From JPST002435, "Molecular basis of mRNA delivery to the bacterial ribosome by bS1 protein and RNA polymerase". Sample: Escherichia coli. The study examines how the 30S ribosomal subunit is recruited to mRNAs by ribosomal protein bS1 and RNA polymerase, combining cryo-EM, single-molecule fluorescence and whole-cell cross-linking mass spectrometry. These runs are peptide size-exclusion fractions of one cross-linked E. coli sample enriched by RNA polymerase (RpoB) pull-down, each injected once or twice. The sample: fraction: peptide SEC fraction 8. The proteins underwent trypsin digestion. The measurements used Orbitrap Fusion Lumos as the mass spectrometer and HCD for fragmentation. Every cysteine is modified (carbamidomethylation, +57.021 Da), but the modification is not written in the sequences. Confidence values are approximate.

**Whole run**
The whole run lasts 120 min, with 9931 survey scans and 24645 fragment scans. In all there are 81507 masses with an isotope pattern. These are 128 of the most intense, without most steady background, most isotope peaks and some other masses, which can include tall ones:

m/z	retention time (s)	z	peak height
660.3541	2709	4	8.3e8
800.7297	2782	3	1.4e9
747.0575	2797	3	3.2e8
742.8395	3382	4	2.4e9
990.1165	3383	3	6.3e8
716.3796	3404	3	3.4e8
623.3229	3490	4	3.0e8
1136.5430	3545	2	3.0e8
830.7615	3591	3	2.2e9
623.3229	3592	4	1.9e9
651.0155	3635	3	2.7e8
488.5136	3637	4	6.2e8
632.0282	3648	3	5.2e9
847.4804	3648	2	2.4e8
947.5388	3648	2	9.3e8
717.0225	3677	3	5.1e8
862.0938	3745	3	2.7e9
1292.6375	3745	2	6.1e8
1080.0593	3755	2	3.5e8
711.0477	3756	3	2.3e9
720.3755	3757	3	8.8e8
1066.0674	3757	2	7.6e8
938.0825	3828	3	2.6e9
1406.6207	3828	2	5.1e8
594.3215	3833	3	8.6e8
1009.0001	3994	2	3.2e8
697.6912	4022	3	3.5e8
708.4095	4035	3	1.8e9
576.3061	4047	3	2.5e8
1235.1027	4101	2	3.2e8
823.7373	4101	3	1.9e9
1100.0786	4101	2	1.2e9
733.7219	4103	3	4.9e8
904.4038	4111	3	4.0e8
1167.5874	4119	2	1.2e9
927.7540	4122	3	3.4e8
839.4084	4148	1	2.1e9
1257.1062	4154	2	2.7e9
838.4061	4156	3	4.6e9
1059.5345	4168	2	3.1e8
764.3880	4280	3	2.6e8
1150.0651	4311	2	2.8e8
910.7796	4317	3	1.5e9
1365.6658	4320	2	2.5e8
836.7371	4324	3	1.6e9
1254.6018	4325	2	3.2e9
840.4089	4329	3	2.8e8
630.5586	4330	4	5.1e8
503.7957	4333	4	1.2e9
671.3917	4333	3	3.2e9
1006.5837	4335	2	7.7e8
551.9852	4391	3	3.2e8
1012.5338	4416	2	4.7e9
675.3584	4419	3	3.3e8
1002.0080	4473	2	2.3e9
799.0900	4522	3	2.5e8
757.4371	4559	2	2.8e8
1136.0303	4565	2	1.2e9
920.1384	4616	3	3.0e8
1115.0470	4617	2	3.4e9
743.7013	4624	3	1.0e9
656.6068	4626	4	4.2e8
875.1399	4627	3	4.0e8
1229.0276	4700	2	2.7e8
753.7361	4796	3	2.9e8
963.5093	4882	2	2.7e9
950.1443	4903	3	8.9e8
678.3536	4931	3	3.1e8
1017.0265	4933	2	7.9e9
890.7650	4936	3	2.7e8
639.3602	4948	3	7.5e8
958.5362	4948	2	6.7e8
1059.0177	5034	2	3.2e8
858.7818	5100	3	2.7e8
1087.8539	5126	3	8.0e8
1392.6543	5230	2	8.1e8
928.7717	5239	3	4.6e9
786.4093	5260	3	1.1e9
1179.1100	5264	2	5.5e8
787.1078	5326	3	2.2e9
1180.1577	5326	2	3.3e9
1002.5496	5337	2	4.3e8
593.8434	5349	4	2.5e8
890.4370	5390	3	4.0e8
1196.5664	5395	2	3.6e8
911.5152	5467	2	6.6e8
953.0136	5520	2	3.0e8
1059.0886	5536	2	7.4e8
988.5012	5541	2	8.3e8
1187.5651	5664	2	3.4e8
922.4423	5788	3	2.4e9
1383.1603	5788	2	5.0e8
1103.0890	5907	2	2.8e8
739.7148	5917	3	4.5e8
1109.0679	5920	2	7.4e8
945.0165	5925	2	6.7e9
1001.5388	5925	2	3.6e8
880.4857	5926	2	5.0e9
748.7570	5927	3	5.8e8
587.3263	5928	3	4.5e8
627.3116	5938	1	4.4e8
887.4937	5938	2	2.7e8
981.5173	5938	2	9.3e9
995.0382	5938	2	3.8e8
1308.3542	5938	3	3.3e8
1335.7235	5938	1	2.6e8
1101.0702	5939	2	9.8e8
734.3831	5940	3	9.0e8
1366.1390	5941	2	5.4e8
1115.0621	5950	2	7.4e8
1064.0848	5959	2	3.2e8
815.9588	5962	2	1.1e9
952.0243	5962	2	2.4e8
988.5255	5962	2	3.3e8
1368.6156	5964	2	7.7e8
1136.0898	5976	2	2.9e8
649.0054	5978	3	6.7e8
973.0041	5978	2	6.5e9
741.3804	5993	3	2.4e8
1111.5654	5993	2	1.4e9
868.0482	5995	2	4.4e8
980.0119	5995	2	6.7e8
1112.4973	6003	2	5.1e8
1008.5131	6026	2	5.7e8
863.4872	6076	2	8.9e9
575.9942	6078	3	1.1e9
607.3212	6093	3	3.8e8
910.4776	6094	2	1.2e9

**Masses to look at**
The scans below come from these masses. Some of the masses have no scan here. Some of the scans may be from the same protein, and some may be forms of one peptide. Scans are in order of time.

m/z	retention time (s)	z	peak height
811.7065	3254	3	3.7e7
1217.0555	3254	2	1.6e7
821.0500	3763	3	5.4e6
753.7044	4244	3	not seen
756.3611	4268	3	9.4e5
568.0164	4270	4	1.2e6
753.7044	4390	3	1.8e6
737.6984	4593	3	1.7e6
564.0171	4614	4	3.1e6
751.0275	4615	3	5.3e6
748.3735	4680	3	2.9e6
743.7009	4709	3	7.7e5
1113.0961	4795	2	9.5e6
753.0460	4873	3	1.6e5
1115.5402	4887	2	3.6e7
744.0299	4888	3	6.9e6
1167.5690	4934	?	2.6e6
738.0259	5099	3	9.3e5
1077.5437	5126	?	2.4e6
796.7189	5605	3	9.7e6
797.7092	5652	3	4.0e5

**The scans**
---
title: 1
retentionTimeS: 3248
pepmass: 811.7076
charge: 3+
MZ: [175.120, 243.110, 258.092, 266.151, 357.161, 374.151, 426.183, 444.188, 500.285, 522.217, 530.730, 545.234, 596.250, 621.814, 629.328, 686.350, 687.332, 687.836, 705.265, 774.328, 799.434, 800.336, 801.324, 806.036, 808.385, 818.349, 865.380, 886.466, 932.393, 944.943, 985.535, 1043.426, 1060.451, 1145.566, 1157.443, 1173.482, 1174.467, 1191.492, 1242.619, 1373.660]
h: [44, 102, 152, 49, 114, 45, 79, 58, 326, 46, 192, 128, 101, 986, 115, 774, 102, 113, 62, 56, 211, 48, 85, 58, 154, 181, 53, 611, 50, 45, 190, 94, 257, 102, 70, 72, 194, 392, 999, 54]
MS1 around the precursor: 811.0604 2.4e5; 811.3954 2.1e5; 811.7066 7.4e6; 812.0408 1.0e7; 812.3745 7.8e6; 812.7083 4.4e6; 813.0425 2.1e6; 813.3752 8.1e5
Best candidate: SNQNTCINQMPCVSLGEPVER - 99%
Assigned peaks:
y1 175.120
NQ internal 243.110
PC internal 258.092
QMP internal 357.161
NQM internal 374.151
b4 444.188
y4 500.285
b5 545.234
y11++ 621.814
y5 629.328
y6 686.350
y12++ 687.332
y12++ isotope 687.836
b6 705.265
y7 799.434
b7-H2O 800.336
b7-NH3 801.324
prec-NH3+++ 806.036
y14++ 808.385
b7 818.349
y8 886.466
b8 932.393
y16++ 944.943
y9 985.535
b9-NH3 1043.426
b9 1060.451
y10 1145.566
b10-H2O 1173.482
b10-NH3 1174.467
b10 1191.492
y11 1242.619
y12 1373.660

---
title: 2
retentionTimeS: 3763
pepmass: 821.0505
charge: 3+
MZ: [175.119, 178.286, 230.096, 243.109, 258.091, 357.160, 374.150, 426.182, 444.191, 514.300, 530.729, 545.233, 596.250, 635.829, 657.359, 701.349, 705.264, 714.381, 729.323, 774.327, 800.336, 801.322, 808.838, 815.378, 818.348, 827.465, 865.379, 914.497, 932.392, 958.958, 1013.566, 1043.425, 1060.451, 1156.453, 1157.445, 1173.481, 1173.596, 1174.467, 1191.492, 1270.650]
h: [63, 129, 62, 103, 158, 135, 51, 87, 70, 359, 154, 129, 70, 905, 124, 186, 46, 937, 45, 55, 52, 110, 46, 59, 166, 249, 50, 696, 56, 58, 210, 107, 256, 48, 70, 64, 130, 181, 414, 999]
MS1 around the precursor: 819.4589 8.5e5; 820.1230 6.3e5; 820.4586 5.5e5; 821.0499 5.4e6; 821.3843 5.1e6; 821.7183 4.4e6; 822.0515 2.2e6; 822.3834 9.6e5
Against scan 1, the neutral mass is about 28.03 Da heavier. The peaks in common include scan 1's b5, b6, b7, b8, b9, b10 and y1. Moved by the same mass: that scan's y5 to 657.359, y6 to 714.381, y7 to 827.465, y8 to 914.497, y9 to 1013.566.
Best candidate: SNQNTCINQMPCVSLGE[Methyl]PVE[Methyl]R - 90%
Assigned peaks:
y1 175.119
PC-CO internal 230.096
NQ internal 243.109
PC internal 258.091
QMP internal 357.160
NQM internal 374.150
PCVS internal 444.191
y4 514.300
b5 545.233
y11++ 635.829
y5 657.359
y12++ 701.349
b6 705.264
y6 714.381
b7-H2O 800.336
b7-NH3 801.322
prec-NH3+++ 815.378
b7 818.348
y7 827.465
y8 914.497
b8 932.392
y16++ 958.958
y9 1013.566
b9-NH3 1043.425
b9 1060.451
b10-H2O 1173.481
y10 1173.596
b10-NH3 1174.467
b10 1191.492
y11 1270.650

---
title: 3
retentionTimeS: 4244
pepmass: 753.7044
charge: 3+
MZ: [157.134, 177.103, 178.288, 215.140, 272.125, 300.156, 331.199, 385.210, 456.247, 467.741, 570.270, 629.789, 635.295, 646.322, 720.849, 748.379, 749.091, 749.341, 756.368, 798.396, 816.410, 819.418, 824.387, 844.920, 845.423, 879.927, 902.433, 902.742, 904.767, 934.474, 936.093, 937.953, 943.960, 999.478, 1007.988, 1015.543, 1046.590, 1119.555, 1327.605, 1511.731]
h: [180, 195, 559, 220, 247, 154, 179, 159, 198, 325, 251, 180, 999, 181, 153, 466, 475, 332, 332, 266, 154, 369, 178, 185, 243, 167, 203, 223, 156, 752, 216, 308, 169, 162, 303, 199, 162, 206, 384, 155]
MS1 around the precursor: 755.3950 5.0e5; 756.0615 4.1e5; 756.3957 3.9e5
Best candidate: GDVLADGPSTDLGELALGQNM[Oxidation]R[Methyl] - 35% / anything else - 65%
Assigned peaks:
b3 272.125
LAD internal 300.156
b4 385.210
b5 456.247
y5 635.295
y6 748.379
y15++ 816.410
y7 819.418
y16++ 844.920
y16++ isotope 845.423
y17++ 902.433
y18++ 937.953
b14 1327.605
b16 1511.731

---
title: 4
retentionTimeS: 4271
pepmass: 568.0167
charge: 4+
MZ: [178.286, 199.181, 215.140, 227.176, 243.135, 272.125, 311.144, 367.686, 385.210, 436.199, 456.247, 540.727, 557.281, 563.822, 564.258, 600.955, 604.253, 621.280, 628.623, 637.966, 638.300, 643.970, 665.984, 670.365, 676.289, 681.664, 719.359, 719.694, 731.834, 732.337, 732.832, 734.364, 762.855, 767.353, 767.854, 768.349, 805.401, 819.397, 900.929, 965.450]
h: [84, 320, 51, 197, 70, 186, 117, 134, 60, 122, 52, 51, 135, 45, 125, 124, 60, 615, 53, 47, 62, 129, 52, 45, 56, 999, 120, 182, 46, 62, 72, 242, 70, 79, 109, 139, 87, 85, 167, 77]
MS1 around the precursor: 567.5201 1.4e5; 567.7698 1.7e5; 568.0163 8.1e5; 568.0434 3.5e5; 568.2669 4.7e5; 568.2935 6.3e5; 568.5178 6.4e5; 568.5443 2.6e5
Best candidate: GDVLADGPSTDLGELALGQNM[Oxidation]R with an aluminium ion in place of three protons (+23.958 Da) (unlocalised) - 40% / anything else - 60%
Assigned peaks:
b3 272.125
y5++ 311.144
y6++ 367.686
b4 385.210
y3 436.199
b5 456.247
y5-CH4SO 557.281
y4 564.258
y5-NH3 604.253
y5 621.280
y6-CH4SO 670.365
y6 734.364
y7 805.401

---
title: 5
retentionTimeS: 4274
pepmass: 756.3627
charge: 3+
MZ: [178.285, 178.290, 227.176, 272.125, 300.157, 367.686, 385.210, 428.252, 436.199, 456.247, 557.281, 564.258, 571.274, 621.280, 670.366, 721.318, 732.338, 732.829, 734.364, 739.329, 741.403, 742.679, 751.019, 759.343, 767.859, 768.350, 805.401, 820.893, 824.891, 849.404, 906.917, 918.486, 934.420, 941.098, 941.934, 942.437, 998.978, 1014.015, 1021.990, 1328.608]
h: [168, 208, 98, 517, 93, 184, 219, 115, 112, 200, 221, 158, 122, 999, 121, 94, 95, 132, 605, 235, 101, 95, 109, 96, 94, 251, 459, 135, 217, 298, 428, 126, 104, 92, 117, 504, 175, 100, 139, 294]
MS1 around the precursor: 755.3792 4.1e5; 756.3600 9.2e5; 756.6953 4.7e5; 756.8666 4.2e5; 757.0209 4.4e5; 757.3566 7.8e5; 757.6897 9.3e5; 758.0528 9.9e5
Best candidate: GDVLADGPSTDLGELALGQNM[Oxidation]R and a sodium ion in place of a proton (+21.982 Da), position not fixed by the fragments - 40% / anything else - 60%
Assigned peaks:
b3 272.125
LAD internal 300.157
y6++ 367.686
b4 385.210
a5 428.252
y3 436.199
b5 456.247
y5-CH4SO 557.281
y4 564.258
b6 571.274
y5 621.280
y6-CH4SO 670.366
y6 734.364
y7-CH4SO 741.403
y7 805.401
y8 918.486
y18++ 941.934

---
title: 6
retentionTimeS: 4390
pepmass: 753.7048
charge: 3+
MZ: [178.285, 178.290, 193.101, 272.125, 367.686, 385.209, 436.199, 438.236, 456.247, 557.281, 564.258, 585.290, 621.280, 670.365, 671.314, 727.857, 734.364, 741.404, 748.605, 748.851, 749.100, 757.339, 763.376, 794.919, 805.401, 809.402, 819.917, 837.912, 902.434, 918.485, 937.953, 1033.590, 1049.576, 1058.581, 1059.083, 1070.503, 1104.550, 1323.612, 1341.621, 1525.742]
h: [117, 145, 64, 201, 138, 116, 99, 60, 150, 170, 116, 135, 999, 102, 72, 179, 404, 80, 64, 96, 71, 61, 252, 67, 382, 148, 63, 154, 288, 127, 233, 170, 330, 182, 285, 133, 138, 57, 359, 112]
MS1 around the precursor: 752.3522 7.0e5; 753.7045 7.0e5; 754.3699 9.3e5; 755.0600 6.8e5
Best candidate: no reliable match

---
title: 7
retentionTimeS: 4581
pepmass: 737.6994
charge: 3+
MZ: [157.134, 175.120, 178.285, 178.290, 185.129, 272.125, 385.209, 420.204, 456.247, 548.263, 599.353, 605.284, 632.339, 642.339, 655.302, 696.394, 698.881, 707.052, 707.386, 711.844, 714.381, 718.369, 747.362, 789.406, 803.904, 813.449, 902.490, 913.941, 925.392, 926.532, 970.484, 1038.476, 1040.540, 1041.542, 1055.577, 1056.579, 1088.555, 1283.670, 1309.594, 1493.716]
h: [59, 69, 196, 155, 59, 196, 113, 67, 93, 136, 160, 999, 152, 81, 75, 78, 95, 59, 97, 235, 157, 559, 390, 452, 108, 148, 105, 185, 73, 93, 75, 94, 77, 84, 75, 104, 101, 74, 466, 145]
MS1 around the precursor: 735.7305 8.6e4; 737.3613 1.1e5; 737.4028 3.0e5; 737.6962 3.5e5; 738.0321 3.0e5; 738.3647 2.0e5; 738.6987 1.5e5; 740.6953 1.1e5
Best candidate: GDVLADGPST[Dehydrated]DLGELALGQNMR - 25% / GDVLAD[Dehydrated]GPSTDLGELALGQNMR - 20% / GDVLADGPSTD[Dehydrated]LGELALGQNMR - 20% / GDVLADGPS[Dehydrated]TDLGELALGQNMR - 20% / anything else - 15%
Same sequence; the site is what is uncertain.
Assigned peaks, taking the likeliest candidate:
LA-CO internal 157.134
y1 175.120
LA internal 185.129
b3 272.125
b4 385.209
y3 420.204
b5 456.247
y4 548.263
y5 605.284
y6 718.369
y7 789.406
y8 902.490
y18++ 913.941
y19++ 970.484
y10 1088.555
b14 1309.594
b16 1493.716

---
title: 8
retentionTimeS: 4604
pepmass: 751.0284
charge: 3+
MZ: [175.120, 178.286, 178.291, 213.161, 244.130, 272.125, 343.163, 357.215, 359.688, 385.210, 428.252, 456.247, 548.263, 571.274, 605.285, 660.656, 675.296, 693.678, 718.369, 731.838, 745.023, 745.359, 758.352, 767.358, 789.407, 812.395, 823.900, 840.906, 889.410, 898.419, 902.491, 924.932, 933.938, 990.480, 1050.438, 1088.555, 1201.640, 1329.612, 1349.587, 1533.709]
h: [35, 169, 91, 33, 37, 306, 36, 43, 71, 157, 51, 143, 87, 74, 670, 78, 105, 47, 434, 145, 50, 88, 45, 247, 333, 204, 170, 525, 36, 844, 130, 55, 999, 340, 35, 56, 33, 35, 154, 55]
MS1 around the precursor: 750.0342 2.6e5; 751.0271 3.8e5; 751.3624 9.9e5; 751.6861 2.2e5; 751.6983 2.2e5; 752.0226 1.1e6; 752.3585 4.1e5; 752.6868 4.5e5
Best candidate: GDVLADGPSTDLGELALGQNMR and a sodium ion in place of a proton (+21.982 Da), position not fixed by the fragments - 90%
Assigned peaks:
y1 175.120
VL internal 213.161
a3 244.130
b3 272.125
GPST internal 343.163
a4 357.215
y6++ 359.688
b4 385.210
a5 428.252
b5 456.247
y4 548.263
b6 571.274
y5 605.285
y19+++ 660.656
y20+++ 693.678
y6 718.369
prec-H2O+++ 745.023
prec-NH3+++ 745.359
y7 789.407
y15++ 812.395
y16++ 840.906
y17-H2O++ 889.410
y17++ 898.419
y8 902.491
y18-H2O++ 924.932
y18++ 933.938
y19++ 990.480
b11 1050.438
y10 1088.555
y11 1201.640
b14 1349.587
b16 1533.709

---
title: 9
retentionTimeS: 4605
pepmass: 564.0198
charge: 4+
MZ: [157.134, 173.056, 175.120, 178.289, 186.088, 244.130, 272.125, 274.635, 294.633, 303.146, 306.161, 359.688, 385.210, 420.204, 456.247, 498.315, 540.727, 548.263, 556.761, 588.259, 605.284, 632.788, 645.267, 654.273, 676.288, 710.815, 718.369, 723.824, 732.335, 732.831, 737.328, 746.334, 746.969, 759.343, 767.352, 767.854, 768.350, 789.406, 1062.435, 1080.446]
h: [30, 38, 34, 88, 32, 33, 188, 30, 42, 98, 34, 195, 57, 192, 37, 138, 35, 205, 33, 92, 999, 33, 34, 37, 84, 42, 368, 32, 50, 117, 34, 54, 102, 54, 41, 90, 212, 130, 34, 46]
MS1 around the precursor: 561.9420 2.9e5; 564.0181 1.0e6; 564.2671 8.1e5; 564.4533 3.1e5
Relative to scan 8, the neutral mass is about 1.99 Da heavier. The peaks in common include that scan's b4, b5, y1, y4, y5, y6, y6++ and y7.
Best candidate: GDVLADGPSTDLGELALGQNMR, carrying an aluminium ion in place of three protons (+23.958 Da) at an undetermined site - 90%
Assigned peaks:
b2 173.056
y1 175.120
GQ internal 186.088
a3 244.130
b3 272.125
y4++ 274.635
y5-NH3++ 294.633
y5++ 303.146
y2 306.161
y6++ 359.688
b4 385.210
y3 420.204
b5 456.247
y4 548.263
y10++ 556.761
y5-NH3 588.259
y5 605.284
y6 718.369
y7 789.406

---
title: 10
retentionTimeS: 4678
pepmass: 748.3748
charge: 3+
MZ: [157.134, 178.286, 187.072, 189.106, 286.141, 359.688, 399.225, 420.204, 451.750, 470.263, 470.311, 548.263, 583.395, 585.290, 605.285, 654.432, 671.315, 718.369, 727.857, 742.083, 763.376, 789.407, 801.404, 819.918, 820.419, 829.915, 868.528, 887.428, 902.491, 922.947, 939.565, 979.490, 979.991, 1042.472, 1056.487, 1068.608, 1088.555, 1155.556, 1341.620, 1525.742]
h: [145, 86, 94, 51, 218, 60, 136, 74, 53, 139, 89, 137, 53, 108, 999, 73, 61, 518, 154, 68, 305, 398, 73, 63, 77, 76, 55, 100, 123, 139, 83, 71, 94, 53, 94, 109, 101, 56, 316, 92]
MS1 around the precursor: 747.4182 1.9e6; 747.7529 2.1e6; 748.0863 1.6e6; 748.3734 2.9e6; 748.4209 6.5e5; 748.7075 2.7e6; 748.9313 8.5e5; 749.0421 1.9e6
Best candidate: no peptide assigned

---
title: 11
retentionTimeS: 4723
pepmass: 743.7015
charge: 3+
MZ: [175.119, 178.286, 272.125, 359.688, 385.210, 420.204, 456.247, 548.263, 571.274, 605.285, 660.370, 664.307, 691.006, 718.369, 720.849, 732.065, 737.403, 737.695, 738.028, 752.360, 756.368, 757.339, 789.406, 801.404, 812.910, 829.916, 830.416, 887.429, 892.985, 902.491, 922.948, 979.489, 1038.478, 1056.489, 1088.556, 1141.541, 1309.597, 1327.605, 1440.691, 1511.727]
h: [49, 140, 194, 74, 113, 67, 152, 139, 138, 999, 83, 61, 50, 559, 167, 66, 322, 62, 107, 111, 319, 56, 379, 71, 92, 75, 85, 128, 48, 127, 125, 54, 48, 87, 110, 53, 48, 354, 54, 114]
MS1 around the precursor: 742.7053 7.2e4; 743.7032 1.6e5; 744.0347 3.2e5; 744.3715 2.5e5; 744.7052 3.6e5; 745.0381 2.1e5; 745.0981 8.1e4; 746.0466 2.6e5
Against scan 8, the neutral mass is about 21.98 Da lighter. Recurring here: scan 8's y1, y4, y5, y6, y6++, y7, y8 and y10. Shifted by that mass, divided by the ion's charge: that scan's b14 to 1327.605, b16 to 1511.727, y15++ to 801.404, y16++ to 829.916, y17++ to 887.429.
Best candidate: GDVLADGPSTDLGELALGQNMR - 99%
Assigned peaks:
y1 175.119
b3 272.125
y6++ 359.688
b4 385.210
y3 420.204
b5 456.247
y4 548.263
b6 571.274
y5 605.285
y6 718.369
prec-H2O+++ 737.695
prec-NH3+++ 738.028
y7 789.406
y15++ 801.404
y16++ 829.916
y16++ isotope 830.416
y17++ 887.429
y8 902.491
y18++ 922.948
y19++ 979.489
y10 1088.556
b12 1141.541
b14-H2O 1309.597
b14 1327.605
b15 1440.691
b16 1511.727

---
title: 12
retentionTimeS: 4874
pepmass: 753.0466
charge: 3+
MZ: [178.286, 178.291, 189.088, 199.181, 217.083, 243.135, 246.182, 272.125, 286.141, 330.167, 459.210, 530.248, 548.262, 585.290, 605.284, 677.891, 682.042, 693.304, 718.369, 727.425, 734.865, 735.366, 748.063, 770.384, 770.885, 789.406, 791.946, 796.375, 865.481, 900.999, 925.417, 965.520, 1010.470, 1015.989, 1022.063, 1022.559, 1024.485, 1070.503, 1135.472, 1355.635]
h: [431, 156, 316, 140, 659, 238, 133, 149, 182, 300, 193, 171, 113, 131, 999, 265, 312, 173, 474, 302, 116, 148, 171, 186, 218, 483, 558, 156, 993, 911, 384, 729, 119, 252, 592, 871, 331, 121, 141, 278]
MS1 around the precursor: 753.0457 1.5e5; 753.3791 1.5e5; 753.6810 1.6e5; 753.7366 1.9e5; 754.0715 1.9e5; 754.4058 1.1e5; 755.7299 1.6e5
Best candidate: no confident match

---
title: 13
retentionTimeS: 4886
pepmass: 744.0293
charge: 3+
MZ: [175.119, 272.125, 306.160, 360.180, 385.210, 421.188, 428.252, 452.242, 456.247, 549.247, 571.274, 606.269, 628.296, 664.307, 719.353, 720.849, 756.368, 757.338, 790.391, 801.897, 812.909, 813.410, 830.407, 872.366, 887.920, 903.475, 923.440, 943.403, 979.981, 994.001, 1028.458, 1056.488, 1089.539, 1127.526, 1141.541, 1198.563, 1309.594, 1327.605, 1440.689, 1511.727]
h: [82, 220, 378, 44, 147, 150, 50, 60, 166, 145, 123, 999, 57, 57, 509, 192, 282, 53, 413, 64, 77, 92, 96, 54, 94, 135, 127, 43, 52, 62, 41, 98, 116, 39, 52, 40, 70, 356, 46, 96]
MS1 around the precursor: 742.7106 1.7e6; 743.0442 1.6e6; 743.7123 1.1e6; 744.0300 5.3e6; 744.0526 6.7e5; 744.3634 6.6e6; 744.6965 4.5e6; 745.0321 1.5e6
Compared with scan 11, this peptide measures about 0.98 Da heavier. The peaks in common include that scan's b4, b5, b6, b12, b14, b15, b16 and y1. Shifted by that mass, divided by the ion's charge: scan 11's y3 to 421.188, y4 to 549.247, y5 to 606.269, y6 to 719.353, y6++ to 360.180.
Best candidate: GDVLADGPSTDLGELALGQN[Deamidated]MR - 99%
Assigned peaks:
y1 175.119
b3 272.125
y2 306.160
y6++ 360.180
b4 385.210
y3 421.188
a5 428.252
y8++ 452.242
b5 456.247
y4 549.247
b6 571.274
y5 606.269
b7 628.296
y6 719.353
y7 790.391
y15++ 801.897
y16++ 830.407
y17++ 887.920
y8 903.475
y18++ 923.440
y19++ 979.981
b11 1028.458
y10 1089.539
b12 1141.541
b13 1198.563
b14-H2O 1309.594
b14 1327.605
b15 1440.689
b16 1511.727

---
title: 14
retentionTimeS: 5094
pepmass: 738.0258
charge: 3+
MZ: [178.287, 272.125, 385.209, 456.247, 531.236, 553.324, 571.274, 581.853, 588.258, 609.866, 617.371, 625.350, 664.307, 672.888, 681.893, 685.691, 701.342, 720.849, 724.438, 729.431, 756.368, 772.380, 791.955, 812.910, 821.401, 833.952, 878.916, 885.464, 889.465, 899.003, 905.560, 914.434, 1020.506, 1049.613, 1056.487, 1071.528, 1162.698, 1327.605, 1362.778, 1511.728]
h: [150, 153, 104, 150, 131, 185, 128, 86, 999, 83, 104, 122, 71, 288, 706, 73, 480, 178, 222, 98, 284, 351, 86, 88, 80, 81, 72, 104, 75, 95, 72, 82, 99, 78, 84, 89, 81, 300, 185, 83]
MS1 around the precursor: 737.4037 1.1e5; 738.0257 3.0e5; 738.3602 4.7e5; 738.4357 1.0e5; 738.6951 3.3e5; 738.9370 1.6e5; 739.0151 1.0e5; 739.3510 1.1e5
Compared with scan 11, the neutral mass is about 17.03 Da lighter. Recurring here: scan 11's b3, b4, b5, b6, b14 and b16. Shifted by that mass: that scan's y4 to 531.236, y5 to 588.258, y6 to 701.342, y7 to 772.380, y8 to 885.464.
Best candidate: GDVLADGPSTDLGELALGQN[Ammonia-loss]MR - 55% / GDVLADGPSTDLGELALGQ[Ammonia-loss]NMR - 15% / anything else - 30%
Same sequence; the site is what is uncertain.
Assigned peaks, taking the likeliest candidate:
b3 272.125
b4 385.209
b5 456.247
y4 531.236
b6 571.274
y5 588.258
y6 701.342
y7 772.380
y16++ 821.401
y17++ 878.916
y8 885.464
y18++ 914.434
y20++ 1020.506
y10 1071.528
b14 1327.605
b16 1511.728

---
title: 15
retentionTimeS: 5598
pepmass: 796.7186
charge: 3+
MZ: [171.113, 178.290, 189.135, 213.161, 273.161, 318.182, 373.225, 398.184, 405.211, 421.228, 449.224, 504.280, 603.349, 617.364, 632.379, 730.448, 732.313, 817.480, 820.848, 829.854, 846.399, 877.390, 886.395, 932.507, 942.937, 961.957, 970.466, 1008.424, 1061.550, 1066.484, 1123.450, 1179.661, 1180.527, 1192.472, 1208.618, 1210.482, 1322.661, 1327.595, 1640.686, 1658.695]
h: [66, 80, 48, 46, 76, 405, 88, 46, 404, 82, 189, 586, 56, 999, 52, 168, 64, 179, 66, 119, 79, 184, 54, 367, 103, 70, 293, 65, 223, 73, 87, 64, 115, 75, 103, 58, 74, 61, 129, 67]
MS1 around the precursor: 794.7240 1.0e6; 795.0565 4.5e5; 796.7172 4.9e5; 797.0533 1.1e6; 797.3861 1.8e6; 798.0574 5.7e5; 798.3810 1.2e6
Best candidate: VAFMPWNGYNFEDSILVSE[Methyl]R - 45% / VAFMPWNGYNFEDSILVSER[Methyl] - 40% / anything else - 15%
Same sequence; the site is what is uncertain.
Assigned peaks, taking the likeliest candidate:
b2 171.113
LV internal 213.161
b3 318.182
PWN internal 398.184
y3 405.211
a4 421.228
b4 449.224
y4 504.280
y5 617.364
y6 730.448
PWNGYN internal 732.313
y7 817.480
b7 846.399
b8-NH3 886.395
y8 932.507
y16-NH3++ 961.957
y16++ 970.466
y9 1061.550
b9 1066.484
b10 1180.527
y10 1208.618
y11 1322.661
b11 1327.595
b14-H2O 1640.686
b14 1658.695

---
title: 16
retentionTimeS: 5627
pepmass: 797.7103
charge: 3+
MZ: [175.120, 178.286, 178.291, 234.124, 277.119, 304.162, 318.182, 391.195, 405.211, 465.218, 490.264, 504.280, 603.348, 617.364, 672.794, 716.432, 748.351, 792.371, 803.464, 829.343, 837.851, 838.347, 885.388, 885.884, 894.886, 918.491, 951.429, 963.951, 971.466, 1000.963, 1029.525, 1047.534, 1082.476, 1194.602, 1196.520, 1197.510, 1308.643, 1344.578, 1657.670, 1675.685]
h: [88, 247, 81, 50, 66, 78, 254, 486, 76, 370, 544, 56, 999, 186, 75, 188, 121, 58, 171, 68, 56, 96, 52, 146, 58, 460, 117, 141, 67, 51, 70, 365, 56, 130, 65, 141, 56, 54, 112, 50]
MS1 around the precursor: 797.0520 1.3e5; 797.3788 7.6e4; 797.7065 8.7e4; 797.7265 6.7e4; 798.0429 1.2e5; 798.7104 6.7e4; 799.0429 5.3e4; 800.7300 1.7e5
Best candidate: VAFM[Oxidation]PWN[Deamidated]GYNFEDSILVSER - 90% / VAFM[Oxidation]PWNGYN[Deamidated]FEDSILVSER - 10%
Same sequence; the site is what is uncertain.
Assigned peaks, taking the likeliest candidate:
y1 175.120
FE internal 277.119
y2 304.162
b3 318.182
y3 391.195
b4 465.218
y4 490.264
y5 603.348
y6 716.432
b6 748.351
y7 803.464
y8 918.491
y16++ 963.951
y9-H2O 1029.525
y9 1047.534
y10 1194.602
b10 1197.510
y11 1308.643
b11 1344.578
b14-H2O 1657.670
b14 1675.685

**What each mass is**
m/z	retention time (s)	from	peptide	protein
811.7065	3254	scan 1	SNQNTCINQMPCVSLGEPVER	rpoB
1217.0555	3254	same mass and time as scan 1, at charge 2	SNQNTCINQMPCVSLGEPVER	rpoB
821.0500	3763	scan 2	SNQNTCINQMPCVSLGE[Methyl]PVE[Methyl]R	rpoB
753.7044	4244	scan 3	GDVLADGPSTDLGELALGQNM[Oxidation]R[Methyl] (only a guess)	rpoB, if the peptide is right
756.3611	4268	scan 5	GDVLADGPSTDLGELALGQNM[Oxidation]R plus a sodium ion in place of a proton (+21.982 Da), site not determined (only a guess)	rpoB, if the peptide is right
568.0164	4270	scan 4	GDVLADGPSTDLGELALGQNM[Oxidation]R + an aluminium ion in place of three protons (+23.958 Da) (site open) (only a guess)	rpoB, if the peptide is right
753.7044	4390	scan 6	not assigned	-
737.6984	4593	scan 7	GDVLADGPST[Dehydrated]DLGELALGQNMR (site uncertain)	rpoB
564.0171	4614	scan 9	GDVLADGPSTDLGELALGQNMR with an aluminium ion in place of three protons (+23.958 Da); the site is not settled	rpoB
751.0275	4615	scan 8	GDVLADGPSTDLGELALGQNMR with a sodium ion in place of a proton (+21.982 Da) (unlocalised)	rpoB
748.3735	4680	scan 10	not assigned	-
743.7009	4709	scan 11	GDVLADGPSTDLGELALGQNMR	rpoB
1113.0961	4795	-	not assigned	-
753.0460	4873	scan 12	not assigned	-
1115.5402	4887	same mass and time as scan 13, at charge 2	GDVLADGPSTDLGELALGQN[Deamidated]MR	rpoB
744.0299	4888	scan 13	GDVLADGPSTDLGELALGQN[Deamidated]MR	rpoB
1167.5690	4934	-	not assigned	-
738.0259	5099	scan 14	GDVLADGPSTDLGELALGQN[Ammonia-loss]MR (uncertain)	rpoB, if the peptide is right
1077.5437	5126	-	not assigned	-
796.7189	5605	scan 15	VAFMPWNGYNFEDSILVSE[Methyl]R (site uncertain)	rpoB
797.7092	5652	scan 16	VAFM[Oxidation]PWN[Deamidated]GYNFEDSILVSER (site uncertain)	rpoB

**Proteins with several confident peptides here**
- Scans 1, 2, 7, 8, 9, 11, 13, 15 and 16: 3 peptides of DNA-directed RNA polymerase subunit beta (rpoB, P0A8V4). These scans cover residues 759-821 of its 1342 residues. Scans 3, 4, 5 and 14 may belong here too.